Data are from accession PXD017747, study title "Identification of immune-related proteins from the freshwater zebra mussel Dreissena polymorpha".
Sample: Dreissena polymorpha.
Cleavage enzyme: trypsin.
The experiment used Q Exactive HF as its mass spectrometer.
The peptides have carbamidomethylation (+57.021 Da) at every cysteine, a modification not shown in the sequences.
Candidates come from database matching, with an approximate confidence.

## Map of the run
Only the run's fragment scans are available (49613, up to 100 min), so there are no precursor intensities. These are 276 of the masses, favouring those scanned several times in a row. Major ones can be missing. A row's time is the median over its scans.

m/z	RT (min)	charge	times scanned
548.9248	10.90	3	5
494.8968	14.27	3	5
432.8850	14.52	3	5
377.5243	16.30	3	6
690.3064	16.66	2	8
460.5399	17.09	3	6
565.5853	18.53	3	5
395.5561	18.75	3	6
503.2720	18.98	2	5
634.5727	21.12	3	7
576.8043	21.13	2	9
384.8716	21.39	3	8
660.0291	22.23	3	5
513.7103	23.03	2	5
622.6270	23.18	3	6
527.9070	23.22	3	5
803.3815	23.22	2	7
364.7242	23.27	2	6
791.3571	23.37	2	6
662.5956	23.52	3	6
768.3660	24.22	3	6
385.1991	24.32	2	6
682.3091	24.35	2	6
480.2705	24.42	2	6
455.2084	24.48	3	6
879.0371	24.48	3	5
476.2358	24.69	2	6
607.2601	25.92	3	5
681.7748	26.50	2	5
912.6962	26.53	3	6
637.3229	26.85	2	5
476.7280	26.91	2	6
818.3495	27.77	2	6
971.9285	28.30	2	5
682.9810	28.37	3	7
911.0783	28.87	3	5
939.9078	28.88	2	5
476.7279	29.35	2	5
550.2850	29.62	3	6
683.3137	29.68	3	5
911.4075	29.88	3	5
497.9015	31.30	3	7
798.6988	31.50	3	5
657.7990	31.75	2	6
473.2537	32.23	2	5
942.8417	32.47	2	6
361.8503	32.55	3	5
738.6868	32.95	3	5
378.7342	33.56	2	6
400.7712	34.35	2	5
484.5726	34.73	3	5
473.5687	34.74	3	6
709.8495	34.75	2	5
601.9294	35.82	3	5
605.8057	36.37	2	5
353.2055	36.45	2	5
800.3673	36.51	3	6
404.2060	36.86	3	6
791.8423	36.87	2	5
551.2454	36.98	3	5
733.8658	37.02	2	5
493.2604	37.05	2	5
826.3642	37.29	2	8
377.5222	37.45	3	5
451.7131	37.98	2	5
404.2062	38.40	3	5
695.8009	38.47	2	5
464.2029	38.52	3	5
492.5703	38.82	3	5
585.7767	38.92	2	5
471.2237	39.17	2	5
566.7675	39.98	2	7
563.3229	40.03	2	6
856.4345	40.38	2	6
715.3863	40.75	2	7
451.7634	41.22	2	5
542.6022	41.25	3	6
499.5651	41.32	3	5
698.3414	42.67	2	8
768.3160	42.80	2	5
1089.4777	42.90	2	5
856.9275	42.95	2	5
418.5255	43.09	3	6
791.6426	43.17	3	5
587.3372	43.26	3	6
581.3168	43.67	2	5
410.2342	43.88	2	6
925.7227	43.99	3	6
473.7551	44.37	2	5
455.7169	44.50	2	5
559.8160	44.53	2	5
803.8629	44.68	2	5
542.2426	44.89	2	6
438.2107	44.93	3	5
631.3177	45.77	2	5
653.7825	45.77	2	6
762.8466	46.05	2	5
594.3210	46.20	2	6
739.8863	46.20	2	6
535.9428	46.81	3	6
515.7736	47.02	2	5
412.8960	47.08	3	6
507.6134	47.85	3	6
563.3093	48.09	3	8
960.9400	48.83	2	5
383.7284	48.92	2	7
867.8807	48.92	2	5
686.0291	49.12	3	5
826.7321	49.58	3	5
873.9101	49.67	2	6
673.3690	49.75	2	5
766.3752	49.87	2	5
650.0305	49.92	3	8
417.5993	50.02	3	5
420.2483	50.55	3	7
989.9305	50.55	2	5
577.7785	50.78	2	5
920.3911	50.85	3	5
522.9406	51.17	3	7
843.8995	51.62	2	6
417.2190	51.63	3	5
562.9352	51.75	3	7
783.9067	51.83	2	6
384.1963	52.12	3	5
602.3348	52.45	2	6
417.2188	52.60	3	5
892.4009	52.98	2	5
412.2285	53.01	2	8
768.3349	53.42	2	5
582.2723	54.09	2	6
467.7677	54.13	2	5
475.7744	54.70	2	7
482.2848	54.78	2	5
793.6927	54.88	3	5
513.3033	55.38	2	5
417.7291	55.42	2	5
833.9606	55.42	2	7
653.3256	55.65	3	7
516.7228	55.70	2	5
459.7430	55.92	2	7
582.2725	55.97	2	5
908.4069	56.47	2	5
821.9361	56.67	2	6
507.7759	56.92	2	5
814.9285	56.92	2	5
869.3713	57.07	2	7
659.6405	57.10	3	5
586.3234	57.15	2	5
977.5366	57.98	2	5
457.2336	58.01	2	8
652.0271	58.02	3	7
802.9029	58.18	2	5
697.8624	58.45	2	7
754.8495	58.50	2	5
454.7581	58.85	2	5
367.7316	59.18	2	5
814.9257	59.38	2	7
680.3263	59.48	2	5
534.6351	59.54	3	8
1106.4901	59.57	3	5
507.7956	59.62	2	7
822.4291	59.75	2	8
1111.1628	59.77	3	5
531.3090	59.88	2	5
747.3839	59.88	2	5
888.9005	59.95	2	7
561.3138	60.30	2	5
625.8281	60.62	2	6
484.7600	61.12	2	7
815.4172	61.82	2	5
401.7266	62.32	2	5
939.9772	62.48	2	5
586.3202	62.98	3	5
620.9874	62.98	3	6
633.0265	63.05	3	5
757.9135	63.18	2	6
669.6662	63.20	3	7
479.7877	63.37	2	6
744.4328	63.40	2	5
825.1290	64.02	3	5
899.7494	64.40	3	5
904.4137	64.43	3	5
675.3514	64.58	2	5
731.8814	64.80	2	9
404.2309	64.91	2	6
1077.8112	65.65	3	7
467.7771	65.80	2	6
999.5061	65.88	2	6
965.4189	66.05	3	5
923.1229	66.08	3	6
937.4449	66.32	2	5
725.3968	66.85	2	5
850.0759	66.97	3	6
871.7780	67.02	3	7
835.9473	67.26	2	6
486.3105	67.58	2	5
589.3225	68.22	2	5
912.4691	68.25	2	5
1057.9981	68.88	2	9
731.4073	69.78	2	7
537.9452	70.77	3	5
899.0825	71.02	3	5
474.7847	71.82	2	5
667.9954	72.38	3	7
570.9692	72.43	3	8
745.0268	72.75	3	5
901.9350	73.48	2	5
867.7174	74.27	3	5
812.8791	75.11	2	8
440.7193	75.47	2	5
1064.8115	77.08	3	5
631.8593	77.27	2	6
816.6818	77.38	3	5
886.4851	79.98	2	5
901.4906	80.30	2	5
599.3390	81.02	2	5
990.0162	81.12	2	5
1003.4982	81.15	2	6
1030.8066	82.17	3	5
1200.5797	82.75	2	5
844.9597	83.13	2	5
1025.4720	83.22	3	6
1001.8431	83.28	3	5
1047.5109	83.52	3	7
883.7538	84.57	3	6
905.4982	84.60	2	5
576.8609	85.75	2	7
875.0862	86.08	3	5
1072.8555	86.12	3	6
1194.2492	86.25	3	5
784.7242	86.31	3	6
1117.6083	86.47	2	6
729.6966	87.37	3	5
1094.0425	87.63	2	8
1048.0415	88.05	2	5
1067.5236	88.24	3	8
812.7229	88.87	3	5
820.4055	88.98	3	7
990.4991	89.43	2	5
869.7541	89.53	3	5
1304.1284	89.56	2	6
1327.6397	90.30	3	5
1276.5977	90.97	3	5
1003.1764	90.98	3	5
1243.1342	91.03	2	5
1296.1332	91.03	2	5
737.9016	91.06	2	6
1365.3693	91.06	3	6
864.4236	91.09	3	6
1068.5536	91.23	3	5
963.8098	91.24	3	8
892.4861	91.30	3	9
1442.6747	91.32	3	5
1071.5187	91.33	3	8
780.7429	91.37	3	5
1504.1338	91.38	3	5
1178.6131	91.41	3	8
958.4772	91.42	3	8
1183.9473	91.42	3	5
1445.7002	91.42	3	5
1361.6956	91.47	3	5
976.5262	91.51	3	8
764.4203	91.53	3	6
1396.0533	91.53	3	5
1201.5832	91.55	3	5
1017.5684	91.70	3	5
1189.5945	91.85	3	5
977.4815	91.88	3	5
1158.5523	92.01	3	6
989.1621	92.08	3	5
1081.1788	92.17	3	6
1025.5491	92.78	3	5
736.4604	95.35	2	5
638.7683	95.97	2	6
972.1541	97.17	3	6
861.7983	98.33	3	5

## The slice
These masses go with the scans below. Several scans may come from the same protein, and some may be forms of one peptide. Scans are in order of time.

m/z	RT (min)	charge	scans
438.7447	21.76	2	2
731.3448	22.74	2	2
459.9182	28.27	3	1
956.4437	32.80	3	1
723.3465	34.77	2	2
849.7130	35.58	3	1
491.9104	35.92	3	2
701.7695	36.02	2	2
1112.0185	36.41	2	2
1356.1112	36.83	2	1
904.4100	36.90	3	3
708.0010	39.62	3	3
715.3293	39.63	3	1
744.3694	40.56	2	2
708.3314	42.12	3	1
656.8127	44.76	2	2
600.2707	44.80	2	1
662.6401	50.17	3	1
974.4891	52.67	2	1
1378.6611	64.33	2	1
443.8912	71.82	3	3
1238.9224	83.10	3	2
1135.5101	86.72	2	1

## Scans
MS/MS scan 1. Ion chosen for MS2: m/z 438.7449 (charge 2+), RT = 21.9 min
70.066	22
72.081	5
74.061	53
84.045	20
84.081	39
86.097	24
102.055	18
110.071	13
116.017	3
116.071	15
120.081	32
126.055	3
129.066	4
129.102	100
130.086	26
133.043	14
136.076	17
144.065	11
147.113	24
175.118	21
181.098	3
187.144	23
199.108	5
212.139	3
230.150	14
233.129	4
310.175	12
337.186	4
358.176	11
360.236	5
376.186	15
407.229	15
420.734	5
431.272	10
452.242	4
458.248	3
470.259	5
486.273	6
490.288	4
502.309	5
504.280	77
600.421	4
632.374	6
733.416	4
Candidates, best first: {"[+42.0106]-TTKPPYK": 0.99}
Protein: Adenosylhomocysteinase (DPMN_193102, A0A9D3Y3L3)
Annotated peaks: 70.066 [immonium P], 74.061 [immonium T], 84.081 [immonium K-NH3], 116.071 [a1+], 129.102 [y1-H2O+], 130.086 [y1-NH3+], 136.076 [immonium Y], 144.065 [b1+], 147.113 [y1+], 310.175 [y2+], 358.176 [internal PPY], 407.229 [y3+], 452.242 [b4-H2O+], 470.259 [b4+], 486.273 [y4-H2O+], 504.280 [y4+], 632.374 [y5+], 733.416 [y6+]

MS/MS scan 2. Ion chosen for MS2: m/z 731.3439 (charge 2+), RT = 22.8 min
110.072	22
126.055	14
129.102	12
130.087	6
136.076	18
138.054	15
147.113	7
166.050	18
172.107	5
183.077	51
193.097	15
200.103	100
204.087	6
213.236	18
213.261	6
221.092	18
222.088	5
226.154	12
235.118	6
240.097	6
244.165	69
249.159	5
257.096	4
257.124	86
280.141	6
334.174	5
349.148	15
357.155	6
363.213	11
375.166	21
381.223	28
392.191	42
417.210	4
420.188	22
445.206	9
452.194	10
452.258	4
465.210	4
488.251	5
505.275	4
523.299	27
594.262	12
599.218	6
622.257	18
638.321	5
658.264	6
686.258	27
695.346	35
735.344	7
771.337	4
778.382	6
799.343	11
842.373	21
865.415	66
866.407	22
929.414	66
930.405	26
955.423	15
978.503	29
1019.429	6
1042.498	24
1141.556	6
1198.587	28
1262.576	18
Candidates, best first: {"AQGYISM[+15.9949]GDAAHPK": 0.99}
Protein: Uncharacterized protein (DPMN_121836, A0A9D4GNJ1)
Annotated peaks: 110.072 [immonium H], 129.102 [y1-H2O+], 130.087 [y1-NH3+], 136.076 [immonium Y], 147.113 [y1+], 172.107 [a2+], 183.077 [b2-NH3+], 193.097 [internal GY-CO], 200.103 [b2+], 221.092 [internal GY], 226.154 [y2-H2O+], 235.118 [internal HP], 240.097 [b3-NH3+], 244.165 [y2+], 257.124 [b3+], 280.141 [internal AAH], 334.174 [internal GYI], 349.148 [internal QGY], 363.213 [y3-H2O+], 381.223 [y3+], 392.191 [a4+], 420.188 [b4+], 452.258 [y4+], 465.210 [y9++], 523.299 [y5+], 638.321 [y6+], 695.346 [y7+], 778.382 [y8-CH4SO+], 842.373 [y8+], 865.415 [y9-CH4SO+], 929.414 [y9+], 978.503 [y10-CH4SO+], 1042.498 [y10+], 1141.556 [y11-CH4SO+], 1198.587 [y12-CH4SO+], 1262.576 [y12+]

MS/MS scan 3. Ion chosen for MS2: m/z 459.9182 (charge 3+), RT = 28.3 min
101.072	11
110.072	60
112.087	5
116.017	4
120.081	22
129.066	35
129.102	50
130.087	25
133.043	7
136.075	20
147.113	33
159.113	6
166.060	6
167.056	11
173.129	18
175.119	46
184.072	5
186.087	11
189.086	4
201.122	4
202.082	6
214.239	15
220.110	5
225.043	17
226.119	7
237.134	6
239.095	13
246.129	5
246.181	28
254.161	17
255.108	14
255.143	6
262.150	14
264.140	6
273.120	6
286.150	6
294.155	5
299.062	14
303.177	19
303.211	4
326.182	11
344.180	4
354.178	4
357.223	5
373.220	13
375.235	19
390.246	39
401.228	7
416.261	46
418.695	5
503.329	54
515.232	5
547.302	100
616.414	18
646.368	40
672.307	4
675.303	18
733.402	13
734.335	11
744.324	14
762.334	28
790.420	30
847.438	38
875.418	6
Candidates, best first: {"RPFCGGSLISRK": 0.99}
Protein: Uncharacterized protein (DPMN_121836, A0A9D4GNJ1)
Annotated peaks: 112.087 [immonium R-NH3], 120.081 [immonium F], 129.102 [y1-H2O+], 130.087 [y1-NH3+], 133.043 [immonium C(cam)], 147.113 [y1+], 184.072 [internal GGS-H2O], 202.082 [internal GGS], 237.134 [b2-NH3+], 254.161 [b2+], 303.211 [y2+], 357.223 [internal ISR], 373.220 [y3-NH3+], 390.246 [y3+], 401.228 [b3+], 503.329 [y4+], 616.414 [y5+], 675.303 [b6+], 734.335 [a7+], 744.324 [b7-H2O+], 762.334 [b7+], 875.418 [b8+]

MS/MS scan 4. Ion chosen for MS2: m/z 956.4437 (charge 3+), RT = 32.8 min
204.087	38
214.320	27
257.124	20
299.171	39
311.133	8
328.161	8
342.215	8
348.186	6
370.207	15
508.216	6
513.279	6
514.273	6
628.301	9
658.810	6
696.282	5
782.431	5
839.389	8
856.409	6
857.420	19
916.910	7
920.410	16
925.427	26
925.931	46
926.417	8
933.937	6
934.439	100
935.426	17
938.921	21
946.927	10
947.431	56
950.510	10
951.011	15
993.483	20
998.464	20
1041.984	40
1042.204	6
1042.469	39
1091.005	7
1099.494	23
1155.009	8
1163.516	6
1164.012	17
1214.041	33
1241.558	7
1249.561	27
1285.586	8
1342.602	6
Candidates, best first: {"IANAATQDSGVYTCVAHDTKGCESRR": 0.90}
Protein: Uncharacterized protein (DPMN_121836, A0A9D4GNJ1)
Annotated peaks: 257.124 [internal ANA], 299.171 [b3+], 328.161 [internal ANAA], 342.215 [a4+], 370.207 [b4+], 658.810 [y11++], 920.410 [y15++], 993.483 [y8+], 998.464 [y17++], 1041.984 [y18++], 1099.494 [y19++], 1155.009 [y20-NH3++], 1163.516 [y20++], 1214.041 [y21++], 1249.561 [y22++]

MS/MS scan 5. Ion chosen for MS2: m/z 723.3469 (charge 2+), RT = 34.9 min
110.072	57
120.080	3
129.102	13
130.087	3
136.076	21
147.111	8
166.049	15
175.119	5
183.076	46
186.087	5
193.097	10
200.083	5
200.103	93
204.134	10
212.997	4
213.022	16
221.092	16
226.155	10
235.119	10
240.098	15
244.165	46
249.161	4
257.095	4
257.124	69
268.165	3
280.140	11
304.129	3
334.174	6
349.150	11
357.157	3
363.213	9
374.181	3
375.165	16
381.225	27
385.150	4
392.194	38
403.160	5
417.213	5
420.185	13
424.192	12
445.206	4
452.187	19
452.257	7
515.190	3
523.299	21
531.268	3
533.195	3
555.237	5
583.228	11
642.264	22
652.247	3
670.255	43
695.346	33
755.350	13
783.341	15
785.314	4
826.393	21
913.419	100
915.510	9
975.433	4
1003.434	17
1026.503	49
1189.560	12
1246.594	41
Against scan 2, this peptide measures about 15.99 Da lighter. Shared peaks include that scan's b3+, b4+, y1+, y2+, y3+, y4+, y5+ and y7+. Moved by the same mass: that scan's y8+ to 826.393, y9+ to 913.419, y10+ to 1026.503, y12+ to 1246.594.
Candidates, best first: {"AQGYISMGDAAHPK": 0.99}
Protein: Uncharacterized protein (DPMN_121836, A0A9D4GNJ1)
Annotated peaks: 110.072 [immonium H], 129.102 [y1-H2O+], 130.087 [y1-NH3+], 136.076 [immonium Y], 147.111 [y1+], 183.076 [b2-NH3+], 186.087 [internal QG], 193.097 [internal GY-CO], 200.103 [b2+], 221.092 [internal GY], 226.155 [y2-H2O+], 235.119 [internal HP], 240.098 [b3-NH3+], 244.165 [y2+], 257.124 [b3+], 280.140 [internal AAH], 334.174 [internal GYI], 349.150 [internal QGY], 363.213 [y3-H2O+], 381.225 [y3+], 392.194 [a4+], 403.160 [b4-NH3+], 420.185 [b4+], 452.257 [y4+], 523.299 [y5+], 695.346 [y7+], 826.393 [y8+], 913.419 [y9+], 1026.503 [y10+], 1189.560 [y11+], 1246.594 [y12+]

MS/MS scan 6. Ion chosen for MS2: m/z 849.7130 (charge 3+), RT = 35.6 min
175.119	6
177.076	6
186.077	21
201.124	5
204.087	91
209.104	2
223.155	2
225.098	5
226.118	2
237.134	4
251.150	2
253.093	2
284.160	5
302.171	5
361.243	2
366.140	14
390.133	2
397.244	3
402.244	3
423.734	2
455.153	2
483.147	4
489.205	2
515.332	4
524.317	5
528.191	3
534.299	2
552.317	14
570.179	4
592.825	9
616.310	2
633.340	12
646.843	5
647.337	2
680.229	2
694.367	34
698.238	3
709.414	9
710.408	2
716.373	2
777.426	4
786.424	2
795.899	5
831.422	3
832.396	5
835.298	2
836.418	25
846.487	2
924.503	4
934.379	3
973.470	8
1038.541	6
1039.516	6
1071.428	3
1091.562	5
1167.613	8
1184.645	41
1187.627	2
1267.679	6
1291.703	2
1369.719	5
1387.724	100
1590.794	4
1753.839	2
Candidates, best first: {"SITIHPQFNK, glycosylated (about 1362 Da of glycan, composition uncertain)": 0.90}
Protein: Uncharacterized protein (DPMN_121836, A0A9D4GNJ1)
Annotated peaks: 186.077 [oxonium HexNAc-H2O], 201.124 [b2+], 204.087 [oxonium HexNAc], 223.155 [internal IH-CO], 226.118 [internal PQ], 251.150 [internal IH], 284.160 [b3-H2O+], 302.171 [b3+], 366.140 [oxonium HexHexNAc], 397.244 [b4-H2O+], 528.191 [oxonium Hex2HexNAc], 534.299 [b5-H2O+], 552.317 [b5+], 592.825 [Y0++], 616.310 [y5-NH3+], 633.340 [y5+], 694.367 [Y1++], 777.426 [b7+], 795.899 [Y2++], 924.503 [b8+], 1038.541 [b9+], 1184.645 [Y0+], 1387.724 [Y1+], 1590.794 [Y2+]

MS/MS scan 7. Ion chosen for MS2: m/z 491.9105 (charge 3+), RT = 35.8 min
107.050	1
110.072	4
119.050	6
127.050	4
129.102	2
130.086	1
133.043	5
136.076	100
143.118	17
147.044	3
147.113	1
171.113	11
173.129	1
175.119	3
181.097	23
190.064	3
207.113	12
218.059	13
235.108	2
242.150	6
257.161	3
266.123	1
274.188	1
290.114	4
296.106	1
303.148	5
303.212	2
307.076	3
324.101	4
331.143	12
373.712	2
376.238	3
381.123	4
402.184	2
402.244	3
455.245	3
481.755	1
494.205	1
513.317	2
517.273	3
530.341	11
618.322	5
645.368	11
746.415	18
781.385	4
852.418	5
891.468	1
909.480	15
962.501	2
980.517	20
Candidates, best first: {"YCGIAYTDQVRK": 0.99}
Protein: Uncharacterized protein (DPMN_121836, A0A9D4GNJ1)
Annotated peaks: 129.102 [y1-H2O+], 130.086 [y1-NH3+], 133.043 [immonium C(cam)], 136.076 [immonium Y], 143.118 [internal GI-CO], 147.113 [y1+], 171.113 [internal GI], 190.064 [internal CG-CO], 207.113 [internal AY-CO], 218.059 [internal CG], 235.108 [internal AY], 242.150 [internal GIA], 257.161 [y4-NH3++], 296.106 [a2+], 303.212 [y2+], 324.101 [b2+], 331.143 [internal CGI], 373.712 [y6++], 381.123 [b3+], 455.245 [y7++], 481.755 [y8-H2O++], 494.205 [b4+], 513.317 [y4-NH3+], 530.341 [y4+], 645.368 [y5+], 746.415 [y6+], 891.468 [y7-H2O+], 909.480 [y7+], 962.501 [y8-H2O+], 980.517 [y8+]

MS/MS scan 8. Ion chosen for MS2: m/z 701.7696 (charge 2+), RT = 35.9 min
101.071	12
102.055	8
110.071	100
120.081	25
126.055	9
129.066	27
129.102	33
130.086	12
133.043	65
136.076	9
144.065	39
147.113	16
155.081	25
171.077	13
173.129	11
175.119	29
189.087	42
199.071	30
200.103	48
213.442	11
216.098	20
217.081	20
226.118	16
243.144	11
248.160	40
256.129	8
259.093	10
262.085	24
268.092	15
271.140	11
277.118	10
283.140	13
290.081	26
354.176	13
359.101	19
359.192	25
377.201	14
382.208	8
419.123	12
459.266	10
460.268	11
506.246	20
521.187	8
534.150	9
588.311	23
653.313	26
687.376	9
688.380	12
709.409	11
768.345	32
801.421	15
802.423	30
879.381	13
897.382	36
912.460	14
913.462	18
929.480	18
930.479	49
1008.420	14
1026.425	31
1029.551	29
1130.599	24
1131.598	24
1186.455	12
Candidates, best first: {"DTCEEDFEETK": 0.99}
Protein: Uncharacterized protein (DPMN_121836, A0A9D4GNJ1)
Annotated peaks: 102.055 [immonium E], 120.081 [immonium F], 129.102 [y1-H2O+], 130.086 [y1-NH3+], 133.043 [immonium C(cam)], 147.113 [y1+], 189.087 [a2+], 199.071 [b2-H2O+], 217.081 [b2+], 248.160 [y2+], 359.101 [b3-H2O+], 359.192 [y3-H2O+], 377.201 [y3+], 419.123 [internal CEE], 506.246 [y4+], 521.187 [internal EEDF], 534.150 [internal CEED], 653.313 [y5+], 768.345 [y6+], 897.382 [y7+], 1008.420 [y8-H2O+], 1026.425 [y8+], 1186.455 [y9+]

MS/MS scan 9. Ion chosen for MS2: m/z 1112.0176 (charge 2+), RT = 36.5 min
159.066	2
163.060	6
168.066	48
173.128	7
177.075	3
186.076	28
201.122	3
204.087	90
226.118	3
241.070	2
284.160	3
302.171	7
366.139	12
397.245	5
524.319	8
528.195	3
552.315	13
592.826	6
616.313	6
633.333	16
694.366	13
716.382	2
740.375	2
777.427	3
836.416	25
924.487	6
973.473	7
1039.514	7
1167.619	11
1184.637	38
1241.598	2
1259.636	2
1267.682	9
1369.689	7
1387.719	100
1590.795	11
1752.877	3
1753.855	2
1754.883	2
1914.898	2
Candidates, best first: {"SITIHPQFNK carrying about 1038 Da of N-glycan of unsettled composition": 0.90}
Protein: Uncharacterized protein (DPMN_121836, A0A9D4GNJ1)
Annotated peaks: 168.066 [oxonium HexNAc-2H2O], 173.128 [a2+], 186.076 [oxonium HexNAc-H2O], 201.122 [b2+], 204.087 [oxonium HexNAc], 226.118 [internal PQ], 284.160 [b3-H2O+], 302.171 [b3+], 366.139 [oxonium HexHexNAc], 397.245 [b4-H2O+], 524.319 [a5+], 528.195 [oxonium Hex2HexNAc], 552.315 [b5+], 592.826 [Y0++], 616.313 [y5-NH3+], 633.333 [y5+], 694.366 [Y1++], 777.427 [b7+], 924.487 [b8+], 1184.637 [Y0+], 1387.719 [Y1+], 1590.795 [Y2+], 1752.877 [Y3+], 1914.898 [Y4+]

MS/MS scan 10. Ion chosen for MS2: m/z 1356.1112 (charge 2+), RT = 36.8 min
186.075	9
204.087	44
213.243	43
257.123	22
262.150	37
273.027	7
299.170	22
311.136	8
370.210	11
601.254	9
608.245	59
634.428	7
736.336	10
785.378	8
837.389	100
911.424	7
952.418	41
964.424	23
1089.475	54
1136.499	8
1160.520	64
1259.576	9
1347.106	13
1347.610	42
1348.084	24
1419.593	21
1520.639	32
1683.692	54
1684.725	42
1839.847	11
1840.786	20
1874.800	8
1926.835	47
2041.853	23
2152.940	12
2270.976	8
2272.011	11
Compared with scan 4, this peptide measures about 156.10 Da lighter. The peaks in common include scan 4's b3+ and b4+. Moved by the same mass: scan 4's y8+ to 837.389 (y7+ here).
Candidates, best first: {"IANAATQDSGVYTCVAHDTKGCESR": 0.99}
Protein: Uncharacterized protein (DPMN_121836, A0A9D4GNJ1)
Annotated peaks: 257.123 [internal ANA], 262.150 [y2+], 299.170 [b3+], 370.210 [b4+], 608.245 [y5+], 736.336 [y6+], 785.378 [b8+], 837.389 [y7+], 911.424 [b10-H2O+], 952.418 [y8+], 1089.475 [y9+], 1160.520 [y10+], 1259.576 [y11+], 1347.106 [precursor-H2O++], 1347.610 [precursor-NH3++], 1419.593 [y12+], 1520.639 [y13+], 1683.692 [y14+], 1839.847 [y16+], 1874.800 [b18+], 1926.835 [y17+], 2041.853 [y18+], 2152.940 [y19-NH3+], 2270.976 [y20+]

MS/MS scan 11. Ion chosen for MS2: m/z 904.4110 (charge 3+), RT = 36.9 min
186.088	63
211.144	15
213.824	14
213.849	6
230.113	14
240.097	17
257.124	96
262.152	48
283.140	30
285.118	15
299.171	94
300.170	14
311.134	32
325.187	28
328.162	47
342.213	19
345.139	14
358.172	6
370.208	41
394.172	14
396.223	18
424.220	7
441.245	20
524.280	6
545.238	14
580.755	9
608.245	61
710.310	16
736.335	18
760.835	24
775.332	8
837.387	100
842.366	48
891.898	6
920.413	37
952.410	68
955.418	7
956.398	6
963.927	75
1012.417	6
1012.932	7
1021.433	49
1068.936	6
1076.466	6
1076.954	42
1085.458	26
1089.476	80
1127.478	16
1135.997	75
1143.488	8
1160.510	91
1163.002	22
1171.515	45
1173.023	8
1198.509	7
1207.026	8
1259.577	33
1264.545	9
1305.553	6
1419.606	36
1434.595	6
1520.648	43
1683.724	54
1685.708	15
Same neutral mass as scan 10, at another charge and at about the same time. The peaks in common include that scan's y7+, y8+, y9+, y10+, y11+, y12+, y13+ and y14+.
Candidates, best first: {"IANAATQDSGVYTCVAHDTKGCESR": 0.99}
Protein: Uncharacterized protein (DPMN_121836, A0A9D4GNJ1)
Annotated peaks: 186.088 [internal AN], 230.113 [internal TQ], 257.124 [internal ANA], 262.152 [y2+], 299.171 [b3+], 328.162 [internal ANAA], 342.213 [a4+], 345.139 [internal TQD], 358.172 [internal NAAT], 370.208 [b4+], 424.220 [b5-NH3+], 441.245 [b5+], 524.280 [b6-H2O+], 545.238 [y9++], 580.755 [y10++], 608.245 [y5+], 710.310 [y12++], 736.335 [y6+], 760.835 [y13++], 837.387 [y7+], 842.366 [y14++], 891.898 [y15++], 920.413 [y16++], 952.410 [y8+], 955.418 [y17-NH3++], 963.927 [y17++], 1012.417 [y18-H2O++], 1012.932 [y18-NH3++], 1021.433 [y18++], 1076.466 [y19-H2O++], 1076.954 [y19-NH3++], 1085.458 [y19++], 1089.476 [y9+], 1127.478 [y20-NH3++], 1135.997 [y20++], 1143.488 [y10-NH3+], 1160.510 [y10+], 1163.002 [y21-NH3++], 1171.515 [y21++], 1198.509 [y22-NH3++], 1207.026 [y22++], 1259.577 [y11+], 1419.606 [y12+], 1520.648 [y13+], 1683.724 [y14+]

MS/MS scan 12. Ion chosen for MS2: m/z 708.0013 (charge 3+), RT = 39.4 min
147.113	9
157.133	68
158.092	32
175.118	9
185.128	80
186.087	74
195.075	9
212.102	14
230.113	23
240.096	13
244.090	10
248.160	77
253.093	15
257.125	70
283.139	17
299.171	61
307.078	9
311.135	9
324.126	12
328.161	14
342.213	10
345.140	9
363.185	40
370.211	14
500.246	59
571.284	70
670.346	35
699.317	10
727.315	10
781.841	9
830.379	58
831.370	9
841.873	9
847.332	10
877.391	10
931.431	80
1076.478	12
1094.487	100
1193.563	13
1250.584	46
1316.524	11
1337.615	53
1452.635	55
Compared with scan 10, this peptide measures about 589.23 Da lighter. The peaks in common include scan 10's b3+ and b4+. Shifted by that mass: scan 10's y6+ to 147.113 (y1+ here), y7+ to 248.160 (y2+ here), y8+ to 363.185 (y3+ here), y9+ to 500.246 (y4+ here), y10+ to 571.284 (y5+ here).
Candidates, best first: {"IANAATQDSGVYTCVAHDTK": 0.99}
Protein: Uncharacterized protein (DPMN_121836, A0A9D4GNJ1)
Annotated peaks: 147.113 [y1+], 157.133 [a2+], 158.092 [internal AN-CO], 185.128 [b2+], 186.087 [internal AN], 212.102 [internal TQ-H2O], 230.113 [internal TQ], 244.090 [internal QD], 248.160 [y2+], 253.093 [internal HD], 257.125 [internal ANA], 299.171 [b3+], 328.161 [internal ANAA], 342.213 [a4+], 345.140 [internal TQD], 363.185 [y3+], 370.211 [b4+], 500.246 [y4+], 571.284 [y5+], 670.346 [b7+], 781.841 [y14-H2O++], 830.379 [y7+], 931.431 [y8+], 1076.478 [y9-H2O+], 1094.487 [y9+], 1193.563 [y10+], 1250.584 [y11+], 1337.615 [y12+], 1452.635 [b14+]

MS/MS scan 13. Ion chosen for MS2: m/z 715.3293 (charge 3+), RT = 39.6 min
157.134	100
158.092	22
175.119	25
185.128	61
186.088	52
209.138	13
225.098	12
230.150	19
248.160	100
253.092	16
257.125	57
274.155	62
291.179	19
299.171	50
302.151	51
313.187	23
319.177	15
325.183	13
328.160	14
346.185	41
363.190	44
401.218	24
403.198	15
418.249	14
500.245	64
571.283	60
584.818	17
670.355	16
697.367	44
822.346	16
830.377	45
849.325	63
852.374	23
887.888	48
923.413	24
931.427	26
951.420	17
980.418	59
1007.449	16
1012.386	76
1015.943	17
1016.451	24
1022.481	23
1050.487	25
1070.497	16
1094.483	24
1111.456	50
Against scan 12, this peptide measures about 21.98 Da heavier. Shared peaks include scan 12's b7+, y2+, y3+, y4+, y5+, y7+, y8+ and y9+.
Candidates, best first: {"IANAATQDSGVYTCVAHDTK and a sodium ion in place of a proton (+21.982 Da), position not fixed by the fragments": 0.90}
Protein: Uncharacterized protein (DPMN_121836, A0A9D4GNJ1)
Annotated peaks: 157.134 [a2+], 158.092 [internal AN-CO], 185.128 [b2+], 186.088 [internal AN], 225.098 [internal HD-CO], 230.150 [y2-H2O+], 248.160 [y2+], 253.092 [internal HD], 257.125 [internal ANA], 299.171 [b3+], 328.160 [internal ANAA], 363.190 [y3+], 500.245 [y4+], 571.283 [y5+], 670.355 [b7+], 830.377 [y7+], 852.374 [y15++], 887.888 [y16++], 923.413 [y17++], 931.427 [y8+], 951.420 [b10+], 980.418 [y18++], 1007.449 [y19-NH3++], 1015.943 [y19++], 1016.451 [y19++ M+1], 1022.481 [a11+], 1050.487 [b11+], 1094.483 [y9+]

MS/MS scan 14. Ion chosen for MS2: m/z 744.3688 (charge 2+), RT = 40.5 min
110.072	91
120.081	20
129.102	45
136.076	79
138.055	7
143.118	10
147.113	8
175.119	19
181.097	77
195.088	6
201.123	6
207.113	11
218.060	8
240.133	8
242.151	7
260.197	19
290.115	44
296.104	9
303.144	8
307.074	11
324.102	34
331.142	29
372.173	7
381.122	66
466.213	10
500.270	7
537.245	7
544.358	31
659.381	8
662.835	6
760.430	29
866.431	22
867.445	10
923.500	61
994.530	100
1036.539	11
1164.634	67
Relative to scan 7, this peptide measures about 14.01 Da heavier. Recurring here: scan 7's b2+, b3+ and y1+. Moved by the same mass: that scan's y4+ to 544.358, y5+ to 659.381, y6+ to 760.430, y7+ to 923.500, y8+ to 994.530.
Candidates, best first: {"YCGIAYTDQVR[+14.0157]K": 0.85}
Protein: Uncharacterized protein (DPMN_121836, A0A9D4GNJ1)
Annotated peaks: 129.102 [y1-H2O+], 136.076 [immonium Y], 147.113 [y1+], 218.060 [internal CG], 242.151 [internal GIA], 296.104 [a2+], 324.102 [b2+], 331.142 [internal CGI], 381.122 [b3+], 544.358 [y4+], 659.381 [y5+], 662.835 [y11++], 760.430 [y6+], 923.500 [y7+], 994.530 [y8+], 1164.634 [y10+]

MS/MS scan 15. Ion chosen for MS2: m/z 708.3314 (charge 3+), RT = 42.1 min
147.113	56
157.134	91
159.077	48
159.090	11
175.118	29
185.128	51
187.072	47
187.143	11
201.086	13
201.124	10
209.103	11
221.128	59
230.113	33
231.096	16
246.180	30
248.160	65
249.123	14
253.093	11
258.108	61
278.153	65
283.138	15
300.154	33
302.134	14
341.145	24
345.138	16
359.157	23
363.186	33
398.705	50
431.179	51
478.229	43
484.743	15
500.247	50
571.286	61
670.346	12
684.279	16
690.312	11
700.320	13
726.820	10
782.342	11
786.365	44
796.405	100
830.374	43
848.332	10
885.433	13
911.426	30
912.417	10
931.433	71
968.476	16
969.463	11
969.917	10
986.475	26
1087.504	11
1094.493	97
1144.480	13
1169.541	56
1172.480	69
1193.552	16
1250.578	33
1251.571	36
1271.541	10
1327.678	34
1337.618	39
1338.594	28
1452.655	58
Relative to scan 12, the neutral mass is about 0.99 Da heavier. Shared peaks include that scan's y4+, y5+, y7+, y8+, y9+, y10+, y11+ and y12+. Moved by the same mass: that scan's b3+ to 300.154.
Candidates, best first: {"IAN[+0.9840]AATQDSGVYTCVAHDTK": 0.95}
Protein: Uncharacterized protein (DPMN_121836, A0A9D4GNJ1)
Annotated peaks: 147.113 [y1+], 157.134 [a2+], 159.077 [internal AN[+0.9840]-CO], 185.128 [b2+], 187.072 [internal AN[+0.9840]], 209.103 [internal AH], 230.113 [internal TQ], 248.160 [y2+], 253.093 [internal HD], 258.108 [internal AN[+0.9840]A], 300.154 [b3+], 345.138 [internal TQD], 359.157 [internal N[+0.9840]AAT], 363.186 [y3+], 500.247 [y4+], 571.286 [y5+], 670.346 [y6+], 726.820 [y13++], 782.342 [y14-NH3++], 786.365 [b8+], 830.374 [y7+], 912.417 [y17++], 931.433 [y8+], 969.917 [y18++], 1094.493 [y9+], 1193.552 [y10+], 1250.578 [y11+], 1251.571 [y11+ M+1], 1337.618 [y12+], 1452.655 [y13+]

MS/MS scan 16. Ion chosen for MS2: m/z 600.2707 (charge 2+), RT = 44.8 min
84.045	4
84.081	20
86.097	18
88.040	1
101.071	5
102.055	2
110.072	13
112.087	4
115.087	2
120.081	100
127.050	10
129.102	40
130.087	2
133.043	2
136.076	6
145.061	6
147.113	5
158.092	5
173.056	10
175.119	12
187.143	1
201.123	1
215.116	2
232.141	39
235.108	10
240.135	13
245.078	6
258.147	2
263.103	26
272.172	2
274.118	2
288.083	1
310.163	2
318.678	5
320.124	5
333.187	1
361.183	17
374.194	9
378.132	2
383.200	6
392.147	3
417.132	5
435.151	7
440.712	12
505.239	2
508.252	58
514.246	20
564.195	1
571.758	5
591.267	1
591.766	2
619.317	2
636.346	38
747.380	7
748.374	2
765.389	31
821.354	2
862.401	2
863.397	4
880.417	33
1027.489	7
Candidates, best first: {"GDFDEKFEGR": 0.99}
Protein: Uncharacterized protein (DPMN_121836, A0A9D4GNJ1)
Annotated peaks: 84.045 [immonium E-H2O], 84.081 [immonium K-NH3], 88.040 [immonium D], 102.055 [immonium E], 112.087 [immonium R-NH3], 120.081 [immonium F], 145.061 [a2+], 158.092 [y1-NH3+], 173.056 [b2+], 175.119 [y1+], 215.116 [y2-NH3+], 232.141 [y2+], 235.108 [internal DF-CO], 240.135 [internal EK-H2O], 245.078 [internal DE], 258.147 [internal EK], 263.103 [internal DF], 310.163 [y5-NH3++], 318.678 [y5++], 320.124 [b3+], 361.183 [y3+], 374.194 [y6-H2O++], 378.132 [internal DFD], 383.200 [y6++], 392.147 [internal FDE], 435.151 [b4+], 440.712 [y7++], 505.239 [y8-H2O++], 508.252 [y4+], 514.246 [y8++], 564.195 [b5+], 571.758 [y9++], 591.267 [precursor-H2O++], 619.317 [y5-NH3+], 636.346 [y5+], 747.380 [y6-H2O+], 765.389 [y6+], 821.354 [b7-H2O+], 862.401 [y7-H2O+], 863.397 [y7-NH3+], 880.417 [y7+], 1027.489 [y8+]

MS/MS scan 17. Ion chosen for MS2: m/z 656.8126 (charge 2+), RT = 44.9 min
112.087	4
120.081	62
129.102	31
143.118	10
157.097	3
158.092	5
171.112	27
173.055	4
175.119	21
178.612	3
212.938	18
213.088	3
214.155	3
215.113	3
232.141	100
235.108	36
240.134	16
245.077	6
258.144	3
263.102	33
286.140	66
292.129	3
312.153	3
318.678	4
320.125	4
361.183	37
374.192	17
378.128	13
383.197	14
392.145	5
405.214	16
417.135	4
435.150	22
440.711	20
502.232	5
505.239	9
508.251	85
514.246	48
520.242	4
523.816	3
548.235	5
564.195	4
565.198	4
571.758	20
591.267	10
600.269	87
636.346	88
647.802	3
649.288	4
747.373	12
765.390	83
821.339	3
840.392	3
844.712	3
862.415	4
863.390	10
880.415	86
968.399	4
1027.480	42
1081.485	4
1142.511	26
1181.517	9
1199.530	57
Against scan 16, this peptide measures about 113.08 Da heavier. The peaks in common include scan 16's y5++, y6+, y6++, y7+, y7++, y8+, y8++ and y9++. Moved by the same mass: scan 16's b2+ to 286.140 (b3+ here), b4+ to 548.235 (b5+ here).
Candidates, best first: {"IGDFDEKFEGR": 0.99}
Protein: Uncharacterized protein (DPMN_121836, A0A9D4GNJ1)
Annotated peaks: 112.087 [immonium R-NH3], 120.081 [immonium F], 143.118 [a2+], 158.092 [y1-NH3+], 171.112 [b2+], 173.055 [internal GD], 175.119 [y1+], 215.113 [y2-NH3+], 232.141 [y2+], 235.108 [internal DF-CO], 245.077 [internal DE], 258.144 [a3+], 263.102 [internal DF], 286.140 [b3+], 318.678 [y5++], 320.125 [internal GDF], 361.183 [y3+], 374.192 [y6-H2O++], 378.128 [internal DFD], 383.197 [y6++], 392.145 [internal FDE], 405.214 [internal EKF], 435.150 [internal GDFD], 440.711 [y7++], 505.239 [y8-H2O++], 508.251 [y4+], 514.246 [y8++], 520.242 [a5+], 548.235 [b5+], 571.758 [y9++], 591.267 [y10-H2O++], 600.269 [y10++], 636.346 [y5+], 647.802 [precursor-H2O++], 747.373 [y6-H2O+], 765.390 [y6+], 863.390 [y7-NH3+], 880.415 [y7+], 1027.480 [y8+], 1081.485 [b9+], 1142.511 [y9+], 1181.517 [y10-H2O+], 1199.530 [y10+]

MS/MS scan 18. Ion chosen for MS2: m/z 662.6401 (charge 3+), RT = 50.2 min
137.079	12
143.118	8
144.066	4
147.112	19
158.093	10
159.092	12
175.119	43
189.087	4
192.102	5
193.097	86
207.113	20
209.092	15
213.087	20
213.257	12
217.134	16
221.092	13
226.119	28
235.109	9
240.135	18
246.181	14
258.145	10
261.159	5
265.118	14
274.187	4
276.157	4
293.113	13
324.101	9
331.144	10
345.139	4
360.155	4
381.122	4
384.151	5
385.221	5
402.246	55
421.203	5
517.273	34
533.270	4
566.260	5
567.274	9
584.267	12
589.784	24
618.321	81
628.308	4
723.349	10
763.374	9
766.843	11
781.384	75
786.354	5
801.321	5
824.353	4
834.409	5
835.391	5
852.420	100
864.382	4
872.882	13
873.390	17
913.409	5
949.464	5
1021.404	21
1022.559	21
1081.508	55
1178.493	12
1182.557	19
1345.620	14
Candidates, best first: {"GYYEKYCGIAYTDQVR": 0.99}
Protein: Uncharacterized protein (DPMN_121836, A0A9D4GNJ1)
Annotated peaks: 158.093 [y1-NH3+], 175.119 [y1+], 193.097 [a2+], 207.113 [internal AY-CO], 221.092 [b2+], 235.109 [internal AY], 240.135 [internal EK-H2O], 258.145 [internal EK], 265.118 [internal YT], 274.187 [y2+], 293.113 [internal YE], 324.101 [internal YC], 331.144 [internal CGI], 345.139 [internal TDQ], 381.122 [internal YCG], 384.151 [b3+], 385.221 [y3-NH3+], 402.246 [y3+], 517.273 [y4+], 584.267 [internal YYEK], 618.321 [y5+], 763.374 [y6-H2O+], 781.384 [y6+], 834.409 [y7-H2O+], 835.391 [y7-NH3+], 852.420 [y7+], 1021.404 [b8+], 1182.557 [y10+], 1345.620 [y11+]

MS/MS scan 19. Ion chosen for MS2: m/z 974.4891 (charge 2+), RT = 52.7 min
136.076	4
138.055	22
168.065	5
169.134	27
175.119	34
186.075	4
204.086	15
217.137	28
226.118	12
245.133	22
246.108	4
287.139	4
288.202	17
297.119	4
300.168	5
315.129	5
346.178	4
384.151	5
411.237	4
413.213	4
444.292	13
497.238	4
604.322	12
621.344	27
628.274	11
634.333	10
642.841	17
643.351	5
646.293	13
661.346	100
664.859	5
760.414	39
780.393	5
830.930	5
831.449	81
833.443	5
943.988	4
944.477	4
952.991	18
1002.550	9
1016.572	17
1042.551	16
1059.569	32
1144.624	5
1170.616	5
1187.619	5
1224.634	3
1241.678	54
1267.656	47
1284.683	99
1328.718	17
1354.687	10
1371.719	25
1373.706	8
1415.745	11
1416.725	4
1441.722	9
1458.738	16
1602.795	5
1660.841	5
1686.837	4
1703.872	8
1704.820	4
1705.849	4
Candidates, best first: {"LMTGSSSPQGK[+43.0058]AVGCGVLR": 0.90}
Protein: Uncharacterized protein (DPMN_121836, A0A9D4GNJ1)
Annotated peaks: 175.119 [y1+], 217.137 [a2+], 226.118 [internal PQ], 245.133 [b2+], 246.108 [internal TGS], 288.202 [y2+], 300.168 [internal GK[+43.0058]A], 346.178 [b3+], 444.292 [y4+], 604.322 [y5+], 634.333 [y12-NH3++], 642.841 [y12++], 646.293 [b7-H2O+], 661.346 [y6+], 760.414 [y7+], 831.449 [y8+], 1002.550 [y9+], 1042.551 [y10-NH3+], 1059.569 [y10+], 1170.616 [y11-NH3+], 1187.619 [y11+], 1267.656 [y12-NH3+], 1284.683 [y12+], 1354.687 [y13-NH3+], 1371.719 [y13+], 1441.722 [y14-NH3+], 1458.738 [y14+], 1602.795 [y16+], 1686.837 [y17-NH3+]

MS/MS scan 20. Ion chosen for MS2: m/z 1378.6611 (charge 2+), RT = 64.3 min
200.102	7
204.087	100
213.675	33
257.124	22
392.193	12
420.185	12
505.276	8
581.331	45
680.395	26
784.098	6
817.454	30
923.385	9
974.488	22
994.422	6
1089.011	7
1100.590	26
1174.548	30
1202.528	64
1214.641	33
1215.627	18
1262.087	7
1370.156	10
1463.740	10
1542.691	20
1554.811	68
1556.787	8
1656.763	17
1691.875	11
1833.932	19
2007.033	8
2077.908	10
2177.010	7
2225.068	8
Against scan 5, the neutral mass is about 1310.63 Da heavier. Recurring here: scan 5's b2+, b3+ and b4+. Moved by the same mass: scan 5's y2+ to 1554.811 (y13+ here), y3+ to 1691.875 (y14+ here), y5+ to 1833.932 (y16+ here).
Candidates, best first: {"AQGYISMGDAAHPKDNPWHVSLFSK": 0.99}
Protein: Uncharacterized protein (DPMN_121836, A0A9D4GNJ1)
Annotated peaks: 200.102 [b2+], 257.124 [b3+], 392.193 [a4+], 420.185 [b4+], 581.331 [y5+], 680.395 [y6+], 817.454 [y7+], 923.385 [b9+], 994.422 [b10+], 1100.590 [y9+], 1202.528 [b12+], 1214.641 [y10+], 1262.087 [b23++], 1370.156 [precursor-NH3++], 1542.691 [b15+], 1554.811 [y13+], 1656.763 [b16+], 1691.875 [y14+], 1833.932 [y16+]

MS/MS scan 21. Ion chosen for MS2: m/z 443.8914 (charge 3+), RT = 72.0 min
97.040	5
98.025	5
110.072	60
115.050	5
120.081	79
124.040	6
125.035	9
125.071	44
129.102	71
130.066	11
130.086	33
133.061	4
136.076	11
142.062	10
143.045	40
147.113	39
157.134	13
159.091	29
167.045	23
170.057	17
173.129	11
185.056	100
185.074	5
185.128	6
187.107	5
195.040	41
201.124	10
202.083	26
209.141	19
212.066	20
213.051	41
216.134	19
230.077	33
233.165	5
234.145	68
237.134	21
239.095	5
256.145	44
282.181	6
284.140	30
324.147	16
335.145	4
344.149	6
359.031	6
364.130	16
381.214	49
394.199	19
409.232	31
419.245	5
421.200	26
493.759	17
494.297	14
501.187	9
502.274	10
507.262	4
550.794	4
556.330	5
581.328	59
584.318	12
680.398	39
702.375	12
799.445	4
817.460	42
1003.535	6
Compared with scan 20, this peptide measures about 1426.66 Da lighter. Shared peaks include scan 20's y5+, y6+ and y7+.
Candidates, best first: {"DNPWHVSLFSK": 0.99}
Protein: Uncharacterized protein (DPMN_121836, A0A9D4GNJ1)
Annotated peaks: 110.072 [immonium H], 120.081 [immonium F], 129.102 [y1-H2O+], 130.086 [y1-NH3+], 147.113 [y1+], 159.091 [immonium W], 173.129 [internal SL-CO], 187.107 [internal VS], 201.124 [internal SL], 202.083 [a2+], 209.141 [internal HV-CO], 212.066 [b2-H2O+], 213.051 [b2-NH3+], 216.134 [y2-H2O+], 230.077 [b2+], 234.145 [y2+], 237.134 [internal HV], 256.145 [internal PW-CO], 284.140 [internal PW], 324.147 [internal WH], 381.214 [y3+], 409.232 [y7++], 421.200 [internal PWH], 493.759 [y8-NH3++], 494.297 [y4+], 502.274 [y8++], 550.794 [y9++], 581.328 [y5+], 680.398 [y6+], 799.445 [y7-H2O+], 817.460 [y7+], 1003.535 [y8+]

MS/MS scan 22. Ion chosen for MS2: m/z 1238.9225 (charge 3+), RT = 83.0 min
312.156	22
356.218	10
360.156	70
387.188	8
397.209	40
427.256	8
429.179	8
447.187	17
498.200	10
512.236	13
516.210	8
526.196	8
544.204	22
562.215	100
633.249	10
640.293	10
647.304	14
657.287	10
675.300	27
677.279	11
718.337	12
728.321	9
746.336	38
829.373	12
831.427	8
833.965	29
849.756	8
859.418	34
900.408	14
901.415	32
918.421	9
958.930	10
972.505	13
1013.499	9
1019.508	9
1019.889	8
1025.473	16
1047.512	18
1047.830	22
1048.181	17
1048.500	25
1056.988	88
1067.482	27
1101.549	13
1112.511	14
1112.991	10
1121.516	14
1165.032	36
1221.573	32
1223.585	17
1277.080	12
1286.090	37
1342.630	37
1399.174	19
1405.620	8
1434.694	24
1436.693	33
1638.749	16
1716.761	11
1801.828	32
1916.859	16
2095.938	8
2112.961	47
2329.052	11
Candidates, best first: {"TAPFDSDIALLELSEPVDYSDNVRPACVQDYSK": 0.99}
Protein: Uncharacterized protein (DPMN_121836, A0A9D4GNJ1)
Annotated peaks: 312.156 [internal PVD], 356.218 [internal LLE], 360.156 [internal PFD], 387.188 [internal SDIA], 397.209 [y3+], 427.256 [internal ALLE], 447.187 [internal PFDS], 512.236 [y4+], 562.215 [internal PFDSD], 640.293 [y5+], 675.300 [internal PFDSDI], 677.279 [internal PVDYSD], 829.373 [b8-H2O+], 900.408 [b9-H2O+], 901.415 [y15++], 918.421 [b9+], 958.930 [y16++], 1013.499 [b10-H2O+], 1056.988 [y18++], 1067.482 [y9+], 1112.511 [y19-H2O++], 1112.991 [y19-NH3++], 1121.516 [y19++], 1165.032 [y20++], 1221.573 [y21++], 1223.585 [y10+], 1277.080 [y22-H2O++], 1286.090 [y22++], 1342.630 [y23++], 1399.174 [y24++], 1434.694 [y25++], 1436.693 [y12+], 1638.749 [y14+], 1801.828 [y15+], 1916.859 [y16+], 2095.938 [y18-NH3+], 2112.961 [y18+], 2329.052 [y20+]

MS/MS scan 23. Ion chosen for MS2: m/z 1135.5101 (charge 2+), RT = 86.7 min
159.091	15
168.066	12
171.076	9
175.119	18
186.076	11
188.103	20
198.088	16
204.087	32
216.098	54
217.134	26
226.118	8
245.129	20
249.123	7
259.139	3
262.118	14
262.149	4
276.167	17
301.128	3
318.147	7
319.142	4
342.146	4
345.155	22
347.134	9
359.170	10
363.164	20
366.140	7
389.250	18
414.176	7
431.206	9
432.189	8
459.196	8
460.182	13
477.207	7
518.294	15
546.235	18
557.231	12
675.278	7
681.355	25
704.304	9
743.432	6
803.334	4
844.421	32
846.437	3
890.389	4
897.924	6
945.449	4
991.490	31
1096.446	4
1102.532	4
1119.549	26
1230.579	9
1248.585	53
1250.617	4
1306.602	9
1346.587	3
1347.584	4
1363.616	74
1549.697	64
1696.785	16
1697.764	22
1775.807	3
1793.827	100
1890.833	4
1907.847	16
Candidates, best first: {"NTFNPFWDEQFYYEITR": 0.99}
Protein: C2 domain-containing protein (DPMN_127761, A0A9D4GZK6)
Annotated peaks: 159.091 [immonium W], 175.119 [y1+], 188.103 [a2+], 198.088 [b2-H2O+], 216.098 [b2+], 217.134 [internal PF-CO], 245.129 [internal PF], 249.123 [internal TF], 259.139 [y2-NH3+], 262.118 [internal FN], 276.167 [y2+], 345.155 [b3-H2O+], 359.170 [internal FNP], 363.164 [b3+], 389.250 [y3+], 431.206 [internal PFW], 459.196 [b4-H2O+], 460.182 [b4-NH3+], 477.207 [b4+], 518.294 [y4+], 546.235 [internal PFWD], 557.231 [b5-NH3+], 675.278 [internal PFWDE], 681.355 [y5+], 704.304 [b6-NH3+], 803.334 [internal PFWDEQ], 844.421 [y6+], 890.389 [b7-NH3+], 991.490 [y7+], 1102.532 [y8-NH3+], 1119.549 [y8+], 1230.579 [y9-H2O+], 1248.585 [y9+], 1346.587 [y10-NH3+], 1347.584 [y10-NH3+ M+1], 1363.616 [y10+], 1549.697 [y11+], 1775.807 [y13-H2O+], 1793.827 [y13+], 1890.833 [y14-NH3+], 1907.847 [y14+]

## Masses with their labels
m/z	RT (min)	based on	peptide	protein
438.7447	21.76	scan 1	[+42.0106]-TTKPPYK	Adenosylhomocysteinase (A0A9D3Y3L3)
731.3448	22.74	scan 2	AQGYISM[+15.9949]GDAAHPK	Uncharacterized protein (A0A9D4GNJ1)
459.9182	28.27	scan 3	RPFCGGSLISRK	Uncharacterized protein (A0A9D4GNJ1)
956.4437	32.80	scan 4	IANAATQDSGVYTCVAHDTKGCESRR	Uncharacterized protein (A0A9D4GNJ1)
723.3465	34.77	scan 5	AQGYISMGDAAHPK	Uncharacterized protein (A0A9D4GNJ1)
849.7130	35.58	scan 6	SITIHPQFNK carrying about 1362 Da of N-glycan of unsettled composition	Uncharacterized protein (A0A9D4GNJ1)
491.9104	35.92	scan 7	YCGIAYTDQVRK	Uncharacterized protein (A0A9D4GNJ1)
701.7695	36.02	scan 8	DTCEEDFEETK	Uncharacterized protein (A0A9D4GNJ1)
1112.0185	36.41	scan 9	SITIHPQFNK carrying about 1038 Da of N-glycan of unsettled composition	Uncharacterized protein (A0A9D4GNJ1)
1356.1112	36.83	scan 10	IANAATQDSGVYTCVAHDTKGCESR	Uncharacterized protein (A0A9D4GNJ1)
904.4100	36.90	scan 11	IANAATQDSGVYTCVAHDTKGCESR	Uncharacterized protein (A0A9D4GNJ1)
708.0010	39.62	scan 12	IANAATQDSGVYTCVAHDTK	Uncharacterized protein (A0A9D4GNJ1)
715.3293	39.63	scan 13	IANAATQDSGVYTCVAHDTK + a sodium ion in place of a proton (+21.982 Da) (site open)	Uncharacterized protein (A0A9D4GNJ1)
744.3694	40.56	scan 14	YCGIAYTDQVR[+14.0157]K	Uncharacterized protein (A0A9D4GNJ1)
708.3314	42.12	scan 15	IAN[+0.9840]AATQDSGVYTCVAHDTK	Uncharacterized protein (A0A9D4GNJ1)
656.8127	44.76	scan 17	IGDFDEKFEGR	Uncharacterized protein (A0A9D4GNJ1)
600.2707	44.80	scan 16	GDFDEKFEGR	Uncharacterized protein (A0A9D4GNJ1)
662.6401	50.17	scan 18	GYYEKYCGIAYTDQVR	Uncharacterized protein (A0A9D4GNJ1)
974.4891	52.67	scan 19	LMTGSSSPQGK[+43.0058]AVGCGVLR	Uncharacterized protein (A0A9D4GNJ1)
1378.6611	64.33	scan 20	AQGYISMGDAAHPKDNPWHVSLFSK	Uncharacterized protein (A0A9D4GNJ1)
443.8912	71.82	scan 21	DNPWHVSLFSK	Uncharacterized protein (A0A9D4GNJ1)
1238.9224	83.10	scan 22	TAPFDSDIALLELSEPVDYSDNVRPACVQDYSK	Uncharacterized protein (A0A9D4GNJ1)
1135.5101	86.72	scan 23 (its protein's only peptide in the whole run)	NTFNPFWDEQFYYEITR	C2 domain-containing protein (A0A9D4GZK6) (rests on one peptide)

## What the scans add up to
- Scans 2, 3, 4, 5, 6, 7, 8, 9, 10, 11, 12, 13, 14, 15, 16, 17, 18, 19, 20, 21 and 22: 15 peptides of Uncharacterized protein (DPMN_121836, A0A9D4GNJ1). These scans cover residues 32-42, 123-148, 158-174, 177-201, 205-216, 259-301, 305-323 and 344-354 of its 442 residues.